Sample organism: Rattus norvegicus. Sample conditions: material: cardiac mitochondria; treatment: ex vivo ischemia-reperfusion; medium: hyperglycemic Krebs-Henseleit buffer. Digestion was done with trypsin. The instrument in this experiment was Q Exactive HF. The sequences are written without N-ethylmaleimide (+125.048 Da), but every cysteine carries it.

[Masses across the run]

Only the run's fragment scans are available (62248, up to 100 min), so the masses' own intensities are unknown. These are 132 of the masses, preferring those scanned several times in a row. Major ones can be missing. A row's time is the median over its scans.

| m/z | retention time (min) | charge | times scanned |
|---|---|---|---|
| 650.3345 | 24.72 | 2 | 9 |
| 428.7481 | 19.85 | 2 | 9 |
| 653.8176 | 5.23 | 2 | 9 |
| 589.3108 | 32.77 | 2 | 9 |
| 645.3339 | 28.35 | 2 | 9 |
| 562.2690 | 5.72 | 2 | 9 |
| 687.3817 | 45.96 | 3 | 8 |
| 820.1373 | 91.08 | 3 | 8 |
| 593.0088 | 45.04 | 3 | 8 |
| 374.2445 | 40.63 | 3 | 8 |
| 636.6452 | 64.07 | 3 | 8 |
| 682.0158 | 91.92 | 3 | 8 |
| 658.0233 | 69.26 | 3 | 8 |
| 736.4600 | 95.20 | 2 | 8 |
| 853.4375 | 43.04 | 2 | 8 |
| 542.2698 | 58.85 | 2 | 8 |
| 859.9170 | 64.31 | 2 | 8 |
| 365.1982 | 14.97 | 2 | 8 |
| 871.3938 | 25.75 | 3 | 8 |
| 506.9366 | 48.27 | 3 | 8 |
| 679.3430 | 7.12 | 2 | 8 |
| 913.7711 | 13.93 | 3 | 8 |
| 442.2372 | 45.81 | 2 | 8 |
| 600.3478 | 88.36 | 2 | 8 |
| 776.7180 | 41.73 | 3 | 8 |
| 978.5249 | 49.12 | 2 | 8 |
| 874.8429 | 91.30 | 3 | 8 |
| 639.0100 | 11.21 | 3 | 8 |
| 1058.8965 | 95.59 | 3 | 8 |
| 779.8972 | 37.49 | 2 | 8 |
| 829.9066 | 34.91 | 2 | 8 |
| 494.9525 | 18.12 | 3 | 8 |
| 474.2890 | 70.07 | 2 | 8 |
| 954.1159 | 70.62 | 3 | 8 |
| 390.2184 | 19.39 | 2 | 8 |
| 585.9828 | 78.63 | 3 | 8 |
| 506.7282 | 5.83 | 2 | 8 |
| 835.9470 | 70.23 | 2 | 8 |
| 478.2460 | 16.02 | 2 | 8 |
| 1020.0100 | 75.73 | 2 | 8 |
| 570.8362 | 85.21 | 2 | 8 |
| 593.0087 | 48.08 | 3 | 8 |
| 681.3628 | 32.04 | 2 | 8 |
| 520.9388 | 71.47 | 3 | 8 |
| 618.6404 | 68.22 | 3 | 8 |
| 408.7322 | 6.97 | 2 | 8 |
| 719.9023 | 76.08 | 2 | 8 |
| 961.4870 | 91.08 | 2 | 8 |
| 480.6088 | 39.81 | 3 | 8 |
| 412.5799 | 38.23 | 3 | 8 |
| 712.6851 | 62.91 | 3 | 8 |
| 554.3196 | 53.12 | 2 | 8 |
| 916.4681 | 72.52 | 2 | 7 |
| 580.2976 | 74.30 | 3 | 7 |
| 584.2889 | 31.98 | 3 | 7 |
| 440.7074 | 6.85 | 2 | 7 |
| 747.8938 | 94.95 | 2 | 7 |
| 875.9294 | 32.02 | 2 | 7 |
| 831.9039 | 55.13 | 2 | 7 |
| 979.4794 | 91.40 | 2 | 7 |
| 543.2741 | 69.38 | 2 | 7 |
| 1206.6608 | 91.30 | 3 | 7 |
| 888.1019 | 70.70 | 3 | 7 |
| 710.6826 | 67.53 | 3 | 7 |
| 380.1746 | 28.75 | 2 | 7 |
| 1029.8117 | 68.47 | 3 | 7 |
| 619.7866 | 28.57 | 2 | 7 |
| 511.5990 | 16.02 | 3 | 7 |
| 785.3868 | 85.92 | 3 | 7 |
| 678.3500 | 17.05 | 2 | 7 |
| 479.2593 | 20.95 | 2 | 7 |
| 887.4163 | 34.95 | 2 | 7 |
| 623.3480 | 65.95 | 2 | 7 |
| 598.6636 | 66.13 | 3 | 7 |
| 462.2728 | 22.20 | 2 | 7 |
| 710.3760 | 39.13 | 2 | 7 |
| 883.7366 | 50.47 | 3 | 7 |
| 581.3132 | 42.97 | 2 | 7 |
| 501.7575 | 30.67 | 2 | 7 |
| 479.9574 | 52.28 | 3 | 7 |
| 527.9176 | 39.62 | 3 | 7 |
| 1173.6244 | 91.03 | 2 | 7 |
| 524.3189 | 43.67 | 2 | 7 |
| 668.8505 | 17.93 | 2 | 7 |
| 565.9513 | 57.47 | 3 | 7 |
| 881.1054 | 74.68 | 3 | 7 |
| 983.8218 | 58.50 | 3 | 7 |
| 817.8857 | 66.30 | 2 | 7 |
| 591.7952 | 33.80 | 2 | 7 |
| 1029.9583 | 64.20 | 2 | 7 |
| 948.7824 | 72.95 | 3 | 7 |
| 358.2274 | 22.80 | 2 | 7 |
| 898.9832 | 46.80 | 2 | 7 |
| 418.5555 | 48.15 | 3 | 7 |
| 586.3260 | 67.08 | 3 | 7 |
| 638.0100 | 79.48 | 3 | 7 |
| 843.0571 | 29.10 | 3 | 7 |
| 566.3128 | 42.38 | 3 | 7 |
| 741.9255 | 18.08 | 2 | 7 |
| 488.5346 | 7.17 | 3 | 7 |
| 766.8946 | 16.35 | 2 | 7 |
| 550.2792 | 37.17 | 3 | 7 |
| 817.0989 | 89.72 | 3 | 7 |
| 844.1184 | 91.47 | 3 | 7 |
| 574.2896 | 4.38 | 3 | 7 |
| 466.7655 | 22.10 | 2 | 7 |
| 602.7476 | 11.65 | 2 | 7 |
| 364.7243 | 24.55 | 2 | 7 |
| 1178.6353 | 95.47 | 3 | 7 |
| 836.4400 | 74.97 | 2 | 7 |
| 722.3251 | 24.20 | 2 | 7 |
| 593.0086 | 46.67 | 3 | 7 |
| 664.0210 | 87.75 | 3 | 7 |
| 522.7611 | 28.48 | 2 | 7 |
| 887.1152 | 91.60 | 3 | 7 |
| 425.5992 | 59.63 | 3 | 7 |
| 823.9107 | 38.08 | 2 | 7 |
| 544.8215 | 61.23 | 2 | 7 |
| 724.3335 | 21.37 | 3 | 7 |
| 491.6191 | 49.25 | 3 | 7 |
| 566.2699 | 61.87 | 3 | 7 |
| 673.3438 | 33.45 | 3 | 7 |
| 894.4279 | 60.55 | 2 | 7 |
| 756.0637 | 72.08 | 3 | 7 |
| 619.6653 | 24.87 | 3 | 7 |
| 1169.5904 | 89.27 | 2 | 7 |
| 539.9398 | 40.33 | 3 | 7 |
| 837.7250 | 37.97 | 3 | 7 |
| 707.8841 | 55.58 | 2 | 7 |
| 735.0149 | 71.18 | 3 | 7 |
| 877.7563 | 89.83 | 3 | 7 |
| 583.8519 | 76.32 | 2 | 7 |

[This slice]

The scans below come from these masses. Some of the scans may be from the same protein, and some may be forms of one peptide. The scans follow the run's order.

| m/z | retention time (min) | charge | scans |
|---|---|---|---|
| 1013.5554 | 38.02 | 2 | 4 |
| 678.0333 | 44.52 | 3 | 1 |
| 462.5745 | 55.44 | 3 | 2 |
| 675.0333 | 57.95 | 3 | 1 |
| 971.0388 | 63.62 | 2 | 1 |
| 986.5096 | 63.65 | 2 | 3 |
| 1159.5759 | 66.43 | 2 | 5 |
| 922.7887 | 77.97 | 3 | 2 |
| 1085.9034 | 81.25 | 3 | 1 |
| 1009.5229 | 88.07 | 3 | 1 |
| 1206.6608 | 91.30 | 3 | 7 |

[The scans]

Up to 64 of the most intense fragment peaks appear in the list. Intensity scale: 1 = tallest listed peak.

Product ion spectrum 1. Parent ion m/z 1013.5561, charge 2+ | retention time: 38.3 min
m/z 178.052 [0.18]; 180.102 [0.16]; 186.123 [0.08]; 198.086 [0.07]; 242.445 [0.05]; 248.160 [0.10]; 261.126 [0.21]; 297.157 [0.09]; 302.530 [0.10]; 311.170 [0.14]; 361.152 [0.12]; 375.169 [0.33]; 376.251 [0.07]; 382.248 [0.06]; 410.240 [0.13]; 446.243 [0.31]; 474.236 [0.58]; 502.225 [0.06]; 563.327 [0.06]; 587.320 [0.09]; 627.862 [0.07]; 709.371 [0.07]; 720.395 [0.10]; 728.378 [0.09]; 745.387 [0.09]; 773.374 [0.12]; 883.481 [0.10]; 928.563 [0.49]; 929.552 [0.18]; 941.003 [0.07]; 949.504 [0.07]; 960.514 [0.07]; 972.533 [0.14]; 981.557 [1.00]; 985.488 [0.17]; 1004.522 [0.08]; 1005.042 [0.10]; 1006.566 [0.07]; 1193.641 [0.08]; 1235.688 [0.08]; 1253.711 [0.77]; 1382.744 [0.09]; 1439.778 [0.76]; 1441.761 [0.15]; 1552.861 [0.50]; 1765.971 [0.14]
Call: IM[Oxidation]NVIGEPIDERGPIKTK (0.99)
From: ATP synthase F(1) complex catalytic subunit beta, mitochondrial (Atp5f1b, P10719)
Fragment matches: [(248.16, "y2"), (261.13, "b2"), (311.17, "b3-CH4SO"), (361.15, "int M[Oxidation]NV"), (375.17, "b3"), (376.25, "y3"), (410.24, "b4-CH4SO"), (446.24, "a4"), (474.24, "b4"), (587.32, "b5"), (720.40, "y13 2+"), (745.39, "a7"), (773.37, "b7"), (883.48, "y16 2+"), (928.56, "y8"), (1005.04, "p-NH3 2+"), (1235.69, "y11-H2O"), (1253.71, "y11"), (1382.74, "y12"), (1439.78, "y13"), (1552.86, "y14"), (1765.97, "y16")]

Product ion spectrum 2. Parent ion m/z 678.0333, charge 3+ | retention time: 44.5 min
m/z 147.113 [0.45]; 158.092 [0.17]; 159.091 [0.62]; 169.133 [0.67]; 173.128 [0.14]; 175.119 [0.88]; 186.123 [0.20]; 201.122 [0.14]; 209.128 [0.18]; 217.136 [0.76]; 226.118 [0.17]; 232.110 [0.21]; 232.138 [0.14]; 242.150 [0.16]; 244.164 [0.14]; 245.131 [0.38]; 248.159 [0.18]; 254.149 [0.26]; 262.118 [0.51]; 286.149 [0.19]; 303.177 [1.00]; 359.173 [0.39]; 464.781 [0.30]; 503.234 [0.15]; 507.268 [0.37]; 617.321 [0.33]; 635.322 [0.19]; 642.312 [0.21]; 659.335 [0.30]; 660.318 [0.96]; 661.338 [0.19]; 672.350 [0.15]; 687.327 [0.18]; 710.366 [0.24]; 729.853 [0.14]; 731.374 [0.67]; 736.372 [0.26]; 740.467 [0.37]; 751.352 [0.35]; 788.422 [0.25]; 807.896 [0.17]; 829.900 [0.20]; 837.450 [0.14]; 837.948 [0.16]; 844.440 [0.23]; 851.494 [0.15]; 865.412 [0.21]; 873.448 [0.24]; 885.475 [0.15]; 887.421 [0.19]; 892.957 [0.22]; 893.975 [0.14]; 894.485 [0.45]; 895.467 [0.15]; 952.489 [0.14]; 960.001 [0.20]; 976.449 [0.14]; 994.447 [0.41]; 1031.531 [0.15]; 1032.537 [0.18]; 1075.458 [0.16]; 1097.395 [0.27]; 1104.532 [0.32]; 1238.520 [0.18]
Call: IMNVIGEPIDERGPIKTK + a sodium ion in place of a proton (+21.982 Da) (site open) (0.40)
From: ATP synthase F(1) complex catalytic subunit beta, mitochondrial (Atp5f1b, P10719), if the peptide is right
Fragment matches: [(147.11, "y1"), (217.14, "a2"), (245.13, "b2"), (248.16, "y2"), (359.17, "b3"), (464.78, "y8 2+"), (672.35, "p-NH3 3+"), (731.37, "y13 2+"), (837.45, "y15 2+"), (837.95, "y15 2+ isotope"), (885.48, "y16-H2O 2+"), (892.96, "b16 2+"), (894.49, "y16 2+"), (960.00, "y17 2+"), (1104.53, "b10")]

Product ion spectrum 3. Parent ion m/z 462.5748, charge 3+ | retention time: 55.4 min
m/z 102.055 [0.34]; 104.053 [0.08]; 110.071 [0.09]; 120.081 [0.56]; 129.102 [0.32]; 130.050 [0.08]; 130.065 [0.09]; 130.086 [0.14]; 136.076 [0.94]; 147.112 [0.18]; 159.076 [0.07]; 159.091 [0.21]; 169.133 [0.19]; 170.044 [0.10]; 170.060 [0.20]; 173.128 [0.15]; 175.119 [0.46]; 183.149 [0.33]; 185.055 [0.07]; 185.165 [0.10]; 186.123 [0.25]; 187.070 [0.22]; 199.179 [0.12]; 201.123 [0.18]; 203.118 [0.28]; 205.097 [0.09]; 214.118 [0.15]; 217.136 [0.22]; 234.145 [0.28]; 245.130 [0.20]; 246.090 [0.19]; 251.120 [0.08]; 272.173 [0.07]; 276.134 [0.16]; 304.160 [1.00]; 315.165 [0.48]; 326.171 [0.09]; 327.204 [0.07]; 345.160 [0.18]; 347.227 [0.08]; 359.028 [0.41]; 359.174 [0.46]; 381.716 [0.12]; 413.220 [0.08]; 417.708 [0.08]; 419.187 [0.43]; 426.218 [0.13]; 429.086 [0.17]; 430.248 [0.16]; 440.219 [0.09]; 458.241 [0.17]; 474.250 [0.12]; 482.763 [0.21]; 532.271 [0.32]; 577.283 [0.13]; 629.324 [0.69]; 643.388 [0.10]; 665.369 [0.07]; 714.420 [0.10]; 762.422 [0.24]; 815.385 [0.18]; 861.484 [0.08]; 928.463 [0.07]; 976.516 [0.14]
Call: IMNVIGEPIDER (0.99)
From: ATP synthase F(1) complex catalytic subunit beta, mitochondrial (Atp5f1b, P10719)
Fragment matches: [(102.06, "immonium E"), (104.05, "immonium M"), (175.12, "y1"), (217.14, "a2"), (245.13, "b2"), (304.16, "y2"), (315.17, "y5 2+"), (326.17, "int PID"), (327.20, "int NVI"), (345.16, "int MNV"), (359.17, "b3"), (419.19, "y3"), (430.25, "a4"), (458.24, "b4"), (532.27, "y4"), (629.32, "y5"), (815.39, "y7"), (928.46, "y8")]

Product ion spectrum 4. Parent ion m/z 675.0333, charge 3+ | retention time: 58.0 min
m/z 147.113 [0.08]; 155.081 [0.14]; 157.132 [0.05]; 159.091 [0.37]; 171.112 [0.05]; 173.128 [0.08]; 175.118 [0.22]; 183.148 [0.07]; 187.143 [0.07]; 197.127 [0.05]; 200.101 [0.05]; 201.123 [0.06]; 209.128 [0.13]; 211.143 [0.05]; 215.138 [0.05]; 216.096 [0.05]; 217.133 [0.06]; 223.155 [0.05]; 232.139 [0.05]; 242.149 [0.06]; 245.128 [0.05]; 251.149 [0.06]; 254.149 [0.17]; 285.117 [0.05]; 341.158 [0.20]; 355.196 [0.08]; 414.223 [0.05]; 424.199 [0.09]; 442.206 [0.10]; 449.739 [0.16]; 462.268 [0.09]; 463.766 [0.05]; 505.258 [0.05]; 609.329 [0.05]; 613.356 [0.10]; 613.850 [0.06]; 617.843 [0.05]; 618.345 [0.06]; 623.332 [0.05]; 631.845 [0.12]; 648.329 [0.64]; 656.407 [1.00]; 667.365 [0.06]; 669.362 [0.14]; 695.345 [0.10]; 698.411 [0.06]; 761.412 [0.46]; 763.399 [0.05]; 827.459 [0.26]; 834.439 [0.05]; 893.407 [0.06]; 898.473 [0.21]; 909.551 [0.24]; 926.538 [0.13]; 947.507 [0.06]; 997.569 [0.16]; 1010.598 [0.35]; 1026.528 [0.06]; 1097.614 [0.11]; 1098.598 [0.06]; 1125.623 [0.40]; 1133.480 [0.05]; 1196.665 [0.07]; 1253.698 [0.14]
Call: ESRLVLEVAQHLGESTVR (0.99)
From: ATP synthase F(1) complex catalytic subunit beta, mitochondrial (Atp5f1b, P10719)
Fragment matches: [(175.12, "y1"), (449.74, "y8 2+"), (462.27, "y4"), (463.77, "b8 2+"), (505.26, "y9-NH3 2+"), (623.33, "b11-NH3 2+"), (631.85, "b11 2+"), (648.33, "y6"), (669.36, "p-NH3 3+"), (698.41, "b6"), (761.41, "y7"), (827.46, "b7"), (898.47, "y8"), (926.54, "b8"), (997.57, "b9"), (1026.53, "y9"), (1125.62, "b10")]

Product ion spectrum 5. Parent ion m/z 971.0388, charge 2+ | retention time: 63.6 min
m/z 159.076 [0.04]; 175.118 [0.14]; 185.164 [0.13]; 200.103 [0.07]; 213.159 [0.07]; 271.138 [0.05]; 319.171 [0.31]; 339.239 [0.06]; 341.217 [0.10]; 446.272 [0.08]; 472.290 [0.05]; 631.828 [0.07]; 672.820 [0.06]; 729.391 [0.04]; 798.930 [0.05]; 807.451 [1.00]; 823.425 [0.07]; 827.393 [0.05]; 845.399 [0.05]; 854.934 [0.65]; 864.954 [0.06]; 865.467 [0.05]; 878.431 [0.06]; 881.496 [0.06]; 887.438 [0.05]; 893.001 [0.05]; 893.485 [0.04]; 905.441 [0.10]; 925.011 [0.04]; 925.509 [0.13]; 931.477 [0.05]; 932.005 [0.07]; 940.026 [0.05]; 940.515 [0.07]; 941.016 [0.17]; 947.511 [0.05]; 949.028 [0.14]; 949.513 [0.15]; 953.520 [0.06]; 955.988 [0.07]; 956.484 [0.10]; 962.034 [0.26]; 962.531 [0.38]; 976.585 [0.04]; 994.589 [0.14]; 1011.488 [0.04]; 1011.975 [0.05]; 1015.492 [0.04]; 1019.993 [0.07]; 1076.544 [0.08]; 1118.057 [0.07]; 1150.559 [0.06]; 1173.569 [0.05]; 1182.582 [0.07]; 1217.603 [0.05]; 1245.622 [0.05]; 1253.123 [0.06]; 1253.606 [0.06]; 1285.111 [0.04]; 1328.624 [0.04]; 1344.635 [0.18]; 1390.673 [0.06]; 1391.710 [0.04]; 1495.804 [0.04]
Call: unidentified

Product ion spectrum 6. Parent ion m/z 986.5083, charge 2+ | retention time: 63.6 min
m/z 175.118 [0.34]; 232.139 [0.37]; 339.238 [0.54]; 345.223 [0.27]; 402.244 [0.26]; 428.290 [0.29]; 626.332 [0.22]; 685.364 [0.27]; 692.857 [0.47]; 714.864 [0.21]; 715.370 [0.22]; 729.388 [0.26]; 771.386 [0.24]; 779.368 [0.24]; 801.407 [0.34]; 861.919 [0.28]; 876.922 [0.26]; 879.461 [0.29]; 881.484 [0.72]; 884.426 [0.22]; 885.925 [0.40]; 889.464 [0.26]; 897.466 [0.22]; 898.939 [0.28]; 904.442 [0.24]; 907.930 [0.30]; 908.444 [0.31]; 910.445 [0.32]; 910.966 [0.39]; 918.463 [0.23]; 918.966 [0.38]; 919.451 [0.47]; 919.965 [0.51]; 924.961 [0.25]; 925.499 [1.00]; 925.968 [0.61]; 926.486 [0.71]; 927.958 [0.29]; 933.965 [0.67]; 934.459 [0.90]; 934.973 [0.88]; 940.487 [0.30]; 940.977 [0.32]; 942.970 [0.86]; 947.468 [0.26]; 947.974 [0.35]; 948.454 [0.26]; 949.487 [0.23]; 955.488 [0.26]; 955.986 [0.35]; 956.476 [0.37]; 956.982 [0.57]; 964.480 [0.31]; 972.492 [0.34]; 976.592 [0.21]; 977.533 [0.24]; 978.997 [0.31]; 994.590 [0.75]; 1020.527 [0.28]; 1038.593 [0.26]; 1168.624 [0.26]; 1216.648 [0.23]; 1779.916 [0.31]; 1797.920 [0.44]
Call: VLDSGAPIKIPVGPETLGR and an iron(III) ion in place of three protons (+52.911 Da), position not fixed by the fragments (0.40)
From: ATP synthase F(1) complex catalytic subunit beta, mitochondrial (Atp5f1b, P10719), if the peptide is right
Fragment matches: [(175.12, "y1"), (232.14, "y2"), (345.22, "y3"), (729.39, "y7"), (925.50, "y9"), (927.96, "y18-H2O 2+"), (1038.59, "y10")]

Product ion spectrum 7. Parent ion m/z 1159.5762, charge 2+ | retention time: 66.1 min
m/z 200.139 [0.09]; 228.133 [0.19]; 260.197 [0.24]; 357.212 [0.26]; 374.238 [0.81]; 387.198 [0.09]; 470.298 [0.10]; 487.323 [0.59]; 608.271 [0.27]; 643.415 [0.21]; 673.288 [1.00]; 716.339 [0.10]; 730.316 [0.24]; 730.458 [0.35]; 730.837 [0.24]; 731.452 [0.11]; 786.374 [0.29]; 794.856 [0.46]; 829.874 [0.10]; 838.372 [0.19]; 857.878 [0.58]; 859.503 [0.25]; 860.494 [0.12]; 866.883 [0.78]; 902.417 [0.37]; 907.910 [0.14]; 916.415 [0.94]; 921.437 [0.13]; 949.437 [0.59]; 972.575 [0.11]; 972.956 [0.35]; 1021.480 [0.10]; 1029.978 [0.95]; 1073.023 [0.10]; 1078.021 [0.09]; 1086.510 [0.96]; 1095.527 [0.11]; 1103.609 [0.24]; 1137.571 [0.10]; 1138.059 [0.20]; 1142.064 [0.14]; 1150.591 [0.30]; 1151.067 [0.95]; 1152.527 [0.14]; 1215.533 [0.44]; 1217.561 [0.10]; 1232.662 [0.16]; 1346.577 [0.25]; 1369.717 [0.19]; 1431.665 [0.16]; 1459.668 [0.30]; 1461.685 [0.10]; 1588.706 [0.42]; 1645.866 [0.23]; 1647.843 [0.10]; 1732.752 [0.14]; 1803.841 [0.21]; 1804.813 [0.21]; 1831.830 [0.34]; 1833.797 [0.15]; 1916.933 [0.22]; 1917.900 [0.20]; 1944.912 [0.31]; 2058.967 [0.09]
Call: TREGNDLYHEMIESGVINLK (0.99)
From: ATP synthase F(1) complex catalytic subunit beta, mitochondrial (Atp5f1b, P10719)
Fragment matches: [(200.14, "int IN-CO"), (228.13, "int IN"), (260.20, "y2"), (357.21, "y3-NH3"), (374.24, "y3"), (387.20, "b3"), (470.30, "y4-NH3"), (487.32, "y4"), (608.27, "b10 2+"), (643.42, "y6"), (673.29, "b6"), (786.37, "b7"), (794.86, "b13 2+"), (838.37, "b14 2+"), (857.88, "b15-H2O 2+"), (866.88, "b15 2+"), (907.91, "b16-NH3 2+"), (916.42, "b16 2+"), (921.44, "a8"), (949.44, "b8"), (972.58, "y9"), (972.96, "b17 2+"), (1021.48, "b18-NH3 2+"), (1029.98, "b18 2+"), (1078.02, "b19-NH3 2+"), (1086.51, "b9"), (1103.61, "y10"), (1151.07, "p-NH3 2+"), (1215.53, "b10"), (1232.66, "y11"), (1346.58, "b11"), (1369.72, "y12"), (1431.67, "a12"), (1459.67, "b12"), (1588.71, "b13"), (1645.87, "y14"), (1732.75, "b15"), (1803.84, "a16"), (1831.83, "b16"), (1944.91, "b17"), (2058.97, "b18")]

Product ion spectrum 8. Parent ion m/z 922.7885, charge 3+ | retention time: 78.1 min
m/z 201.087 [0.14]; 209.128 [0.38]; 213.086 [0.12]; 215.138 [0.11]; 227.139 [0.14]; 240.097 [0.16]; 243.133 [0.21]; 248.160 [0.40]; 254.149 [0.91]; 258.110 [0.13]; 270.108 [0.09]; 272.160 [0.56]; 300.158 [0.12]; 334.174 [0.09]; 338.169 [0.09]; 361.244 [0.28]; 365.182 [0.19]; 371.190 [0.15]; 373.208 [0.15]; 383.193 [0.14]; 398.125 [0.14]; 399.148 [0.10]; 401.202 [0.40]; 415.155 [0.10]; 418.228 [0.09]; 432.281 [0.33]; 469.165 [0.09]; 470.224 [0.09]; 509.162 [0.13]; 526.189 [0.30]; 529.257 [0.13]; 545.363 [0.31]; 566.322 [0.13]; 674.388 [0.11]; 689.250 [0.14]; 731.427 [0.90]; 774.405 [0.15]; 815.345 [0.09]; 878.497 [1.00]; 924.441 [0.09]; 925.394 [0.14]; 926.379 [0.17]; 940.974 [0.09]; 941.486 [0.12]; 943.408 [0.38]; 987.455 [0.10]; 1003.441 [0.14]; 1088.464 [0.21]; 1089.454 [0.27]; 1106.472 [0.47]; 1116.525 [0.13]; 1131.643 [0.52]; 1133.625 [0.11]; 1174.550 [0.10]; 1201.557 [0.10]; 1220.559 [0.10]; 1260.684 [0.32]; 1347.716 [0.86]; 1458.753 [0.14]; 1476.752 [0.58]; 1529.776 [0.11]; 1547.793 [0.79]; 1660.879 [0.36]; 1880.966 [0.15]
Call: none found

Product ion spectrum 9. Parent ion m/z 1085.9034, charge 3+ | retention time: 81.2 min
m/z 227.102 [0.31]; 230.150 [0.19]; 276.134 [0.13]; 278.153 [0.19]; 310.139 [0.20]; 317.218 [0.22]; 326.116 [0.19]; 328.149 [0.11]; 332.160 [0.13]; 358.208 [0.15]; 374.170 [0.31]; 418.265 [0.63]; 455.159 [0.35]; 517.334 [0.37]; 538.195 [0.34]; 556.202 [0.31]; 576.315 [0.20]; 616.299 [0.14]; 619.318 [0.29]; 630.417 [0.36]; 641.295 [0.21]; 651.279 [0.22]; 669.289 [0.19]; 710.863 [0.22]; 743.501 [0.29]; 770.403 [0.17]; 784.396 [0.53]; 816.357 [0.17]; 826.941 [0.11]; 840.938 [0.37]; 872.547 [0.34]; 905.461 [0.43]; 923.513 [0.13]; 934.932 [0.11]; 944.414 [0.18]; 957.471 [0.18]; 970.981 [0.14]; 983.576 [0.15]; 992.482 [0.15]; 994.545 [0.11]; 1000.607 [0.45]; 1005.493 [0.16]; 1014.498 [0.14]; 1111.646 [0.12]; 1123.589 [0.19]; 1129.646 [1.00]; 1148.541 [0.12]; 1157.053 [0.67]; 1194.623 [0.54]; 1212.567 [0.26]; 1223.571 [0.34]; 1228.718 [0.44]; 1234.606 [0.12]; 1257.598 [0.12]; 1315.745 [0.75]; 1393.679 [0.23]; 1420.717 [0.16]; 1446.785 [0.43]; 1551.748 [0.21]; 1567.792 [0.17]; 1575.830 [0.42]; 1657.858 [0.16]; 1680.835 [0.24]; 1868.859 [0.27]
Call: TKQFAPIHAEAPEFIEMSVEQEILVTGIK (0.99)
From: ATP synthase F(1) complex catalytic subunit beta, mitochondrial (Atp5f1b, P10719)
Fragment matches: [(227.10, "int PE"), (230.15, "b2"), (276.13, "int QF"), (317.22, "y3"), (358.21, "b3"), (374.17, "int PEF"), (418.27, "y4"), (517.33, "y5"), (576.32, "b5"), (616.30, "int PEFIE"), (619.32, "int PIHAEA"), (630.42, "y6"), (710.86, "b13 2+"), (743.50, "y7"), (784.40, "b14 2+"), (840.94, "b15 2+"), (872.55, "y8"), (905.46, "b16 2+"), (923.51, "b8"), (970.98, "b17 2+"), (983.58, "y9-NH3"), (994.55, "b9"), (1000.61, "y9"), (1005.49, "b18-H2O 2+"), (1014.50, "b18 2+"), (1123.59, "b10"), (1129.65, "y10"), (1194.62, "b11"), (1228.72, "y11"), (1315.75, "y12"), (1420.72, "b13"), (1446.79, "y13"), (1567.79, "b14"), (1575.83, "y14")]
Further peaks fit a co-eluting peptide: CPETLFQPSFIGMESAGIHETTYNSIMK, charge 3, m/z 1086.17; its peaks: y2 278.15, b2 326.12, b3 455.16, b5 669.29, b6 816.36, b7 944.41, y8 957.47, y10 1223.57, y12 1393.68, y14 1551.75, y17 1868.86

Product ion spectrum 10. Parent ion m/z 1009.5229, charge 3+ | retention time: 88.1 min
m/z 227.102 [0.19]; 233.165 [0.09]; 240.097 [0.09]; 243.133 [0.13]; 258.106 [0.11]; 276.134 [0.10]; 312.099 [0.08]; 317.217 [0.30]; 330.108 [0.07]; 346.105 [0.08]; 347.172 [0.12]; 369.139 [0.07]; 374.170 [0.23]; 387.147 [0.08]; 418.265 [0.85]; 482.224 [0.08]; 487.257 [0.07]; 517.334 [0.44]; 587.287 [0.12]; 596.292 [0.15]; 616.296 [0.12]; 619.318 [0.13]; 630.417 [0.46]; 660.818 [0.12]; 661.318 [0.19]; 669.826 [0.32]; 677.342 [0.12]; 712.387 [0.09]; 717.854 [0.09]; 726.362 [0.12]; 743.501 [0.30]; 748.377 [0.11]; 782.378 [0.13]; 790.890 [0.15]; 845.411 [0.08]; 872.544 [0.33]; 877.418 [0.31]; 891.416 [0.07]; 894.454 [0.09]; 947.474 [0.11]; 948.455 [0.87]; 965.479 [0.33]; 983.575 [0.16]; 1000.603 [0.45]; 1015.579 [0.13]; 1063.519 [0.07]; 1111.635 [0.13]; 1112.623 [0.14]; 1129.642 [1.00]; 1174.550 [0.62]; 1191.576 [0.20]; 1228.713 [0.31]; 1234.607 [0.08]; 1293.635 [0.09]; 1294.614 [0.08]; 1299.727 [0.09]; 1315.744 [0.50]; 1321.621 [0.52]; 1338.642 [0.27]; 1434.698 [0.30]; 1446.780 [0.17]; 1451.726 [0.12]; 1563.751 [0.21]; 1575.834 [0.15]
Against scan 9, this peptide measures about 229.14 Da lighter. Shared peaks include scan 9's y7, y8, y9, y10, y11, y12, y13 and y14. Shifted by that mass, divided by the ion's charge: scan 9's b5 to 347.17 (b3 here), b11 to 965.48 (b9 here), b13 to 1191.58 (b11 here), b13 2+ to 596.29 (b11 2+ here), b14 to 1338.64 (b12 here).
Call: QFAPIHAEAPEFIEMSVEQEILVTGIK (0.99)
From: ATP synthase F(1) complex catalytic subunit beta, mitochondrial (Atp5f1b, P10719)
Fragment matches: [(227.10, "int PE"), (240.10, "int EQ-H2O"), (243.13, "int IE"), (258.11, "int EQ"), (276.13, "b2"), (317.22, "y3"), (347.17, "b3"), (369.14, "int EQE-H2O"), (374.17, "int PEF"), (387.15, "int EQE"), (418.27, "y4"), (487.26, "int PEFI"), (517.33, "y5"), (587.29, "b11-H2O 2+"), (596.29, "b11 2+"), (616.30, "int PEFIE"), (619.32, "int PIHAEA"), (630.42, "y6"), (660.82, "b12-H2O 2+"), (661.32, "b12-NH3 2+"), (669.83, "b12 2+"), (677.34, "b6-NH3"), (717.85, "b13-NH3 2+"), (726.36, "b13 2+"), (743.50, "y7"), (748.38, "b7-NH3"), (782.38, "b14-NH3 2+"), (790.89, "b14 2+"), (872.54, "y8"), (877.42, "b8-NH3"), (891.42, "b16-NH3 2+"), (947.47, "b9-H2O"), (948.46, "b9-NH3"), (965.48, "b9"), (983.58, "y9-NH3"), (1000.60, "y9"), (1111.64, "y10-H2O"), (1112.62, "y10-NH3"), (1129.64, "y10"), (1174.55, "b11-NH3"), (1191.58, "b11"), (1228.71, "y11"), (1315.74, "y12"), (1321.62, "b12-NH3"), (1338.64, "b12"), (1434.70, "b13-NH3"), (1446.78, "y13"), (1451.73, "b13"), (1563.75, "b14-NH3"), (1575.83, "y14")]

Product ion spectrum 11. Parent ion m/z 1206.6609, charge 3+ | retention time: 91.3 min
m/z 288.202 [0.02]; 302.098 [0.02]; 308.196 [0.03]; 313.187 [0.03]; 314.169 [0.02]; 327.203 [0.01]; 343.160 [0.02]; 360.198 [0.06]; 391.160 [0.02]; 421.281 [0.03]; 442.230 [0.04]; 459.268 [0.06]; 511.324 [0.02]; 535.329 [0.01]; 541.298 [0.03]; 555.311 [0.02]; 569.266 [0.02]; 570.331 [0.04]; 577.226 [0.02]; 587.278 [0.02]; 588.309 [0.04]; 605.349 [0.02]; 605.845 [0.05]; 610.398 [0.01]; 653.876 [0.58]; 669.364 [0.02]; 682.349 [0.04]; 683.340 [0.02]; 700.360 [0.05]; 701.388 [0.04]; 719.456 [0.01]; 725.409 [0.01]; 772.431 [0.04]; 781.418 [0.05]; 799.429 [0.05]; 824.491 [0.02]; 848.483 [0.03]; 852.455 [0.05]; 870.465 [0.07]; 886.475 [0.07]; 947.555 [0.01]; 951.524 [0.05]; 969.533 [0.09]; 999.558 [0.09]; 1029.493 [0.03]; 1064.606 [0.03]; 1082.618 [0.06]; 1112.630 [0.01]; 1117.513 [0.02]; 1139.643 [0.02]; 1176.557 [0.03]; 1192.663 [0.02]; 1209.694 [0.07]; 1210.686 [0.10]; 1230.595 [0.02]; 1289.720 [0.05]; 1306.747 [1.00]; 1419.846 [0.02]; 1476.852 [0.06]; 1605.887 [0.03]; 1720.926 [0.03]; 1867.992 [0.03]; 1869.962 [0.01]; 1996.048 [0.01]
Call: AGTATGQIVAVIGAVVDVQFDEGLPPILNALEVQGR (0.99)
From: ATP synthase F(1) complex catalytic subunit beta, mitochondrial (Atp5f1b, P10719)
Fragment matches: [(302.10, "int DEG"), (308.20, "int LPP"), (314.17, "int VVD"), (327.20, "int GAVV"), (343.16, "int DVQ"), (360.20, "y3"), (391.16, "int QFD"), (421.28, "int LPPI"), (442.23, "int VDVQ"), (459.27, "y4"), (569.27, "b7-H2O"), (587.28, "b7"), (588.31, "y5"), (605.35, "y11 2+"), (653.88, "y12 2+"), (682.35, "b8-H2O"), (683.34, "b8-NH3"), (700.36, "b8"), (701.39, "y6"), (772.43, "y7"), (781.42, "b9-H2O"), (799.43, "b9"), (852.46, "b10-H2O"), (870.47, "b10"), (886.48, "y8"), (951.52, "b11-H2O"), (969.53, "b11"), (999.56, "y9"), (1064.61, "b12-H2O"), (1082.62, "b12"), (1112.63, "y10"), (1139.64, "b13"), (1192.66, "b14-H2O"), (1209.69, "y11"), (1210.69, "b14"), (1289.72, "y12-NH3"), (1306.75, "y12"), (1419.85, "y13"), (1476.85, "y14"), (1605.89, "y15"), (1720.93, "y16"), (1867.99, "y17"), (1996.05, "y18")]

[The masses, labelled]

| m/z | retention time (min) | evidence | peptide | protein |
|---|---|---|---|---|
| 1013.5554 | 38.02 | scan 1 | IM[Oxidation]NVIGEPIDERGPIKTK | Atp5f1b |
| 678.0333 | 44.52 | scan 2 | IMNVIGEPIDERGPIKTK and a sodium ion in place of a proton (+21.982 Da), position not fixed by the fragments (only a guess) | Atp5f1b, if the peptide is right |
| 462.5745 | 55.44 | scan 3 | IMNVIGEPIDER | Atp5f1b |
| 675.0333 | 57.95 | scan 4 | ESRLVLEVAQHLGESTVR | Atp5f1b |
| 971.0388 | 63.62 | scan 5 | unlabelled | - |
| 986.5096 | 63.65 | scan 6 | VLDSGAPIKIPVGPETLGR and an iron(III) ion in place of three protons (+52.911 Da), position not fixed by the fragments (only a guess) | Atp5f1b, if the peptide is right |
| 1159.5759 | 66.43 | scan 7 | TREGNDLYHEMIESGVINLK | Atp5f1b |
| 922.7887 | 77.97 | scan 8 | unlabelled | - |
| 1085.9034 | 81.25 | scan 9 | TKQFAPIHAEAPEFIEMSVEQEILVTGIK | Atp5f1b |
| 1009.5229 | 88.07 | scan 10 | QFAPIHAEAPEFIEMSVEQEILVTGIK | Atp5f1b |
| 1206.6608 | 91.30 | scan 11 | AGTATGQIVAVIGAVVDVQFDEGLPPILNALEVQGR | Atp5f1b |

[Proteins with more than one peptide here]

- Scans 1, 3, 4, 7, 9, 10 and 11: 7 peptides of ATP synthase F(1) complex catalytic subunit beta, mitochondrial (Atp5f1b, P10719). These scans cover residues 56-109, 144-188 and 240-259 of its 529 residues. Scans 2 and 6 may belong here too.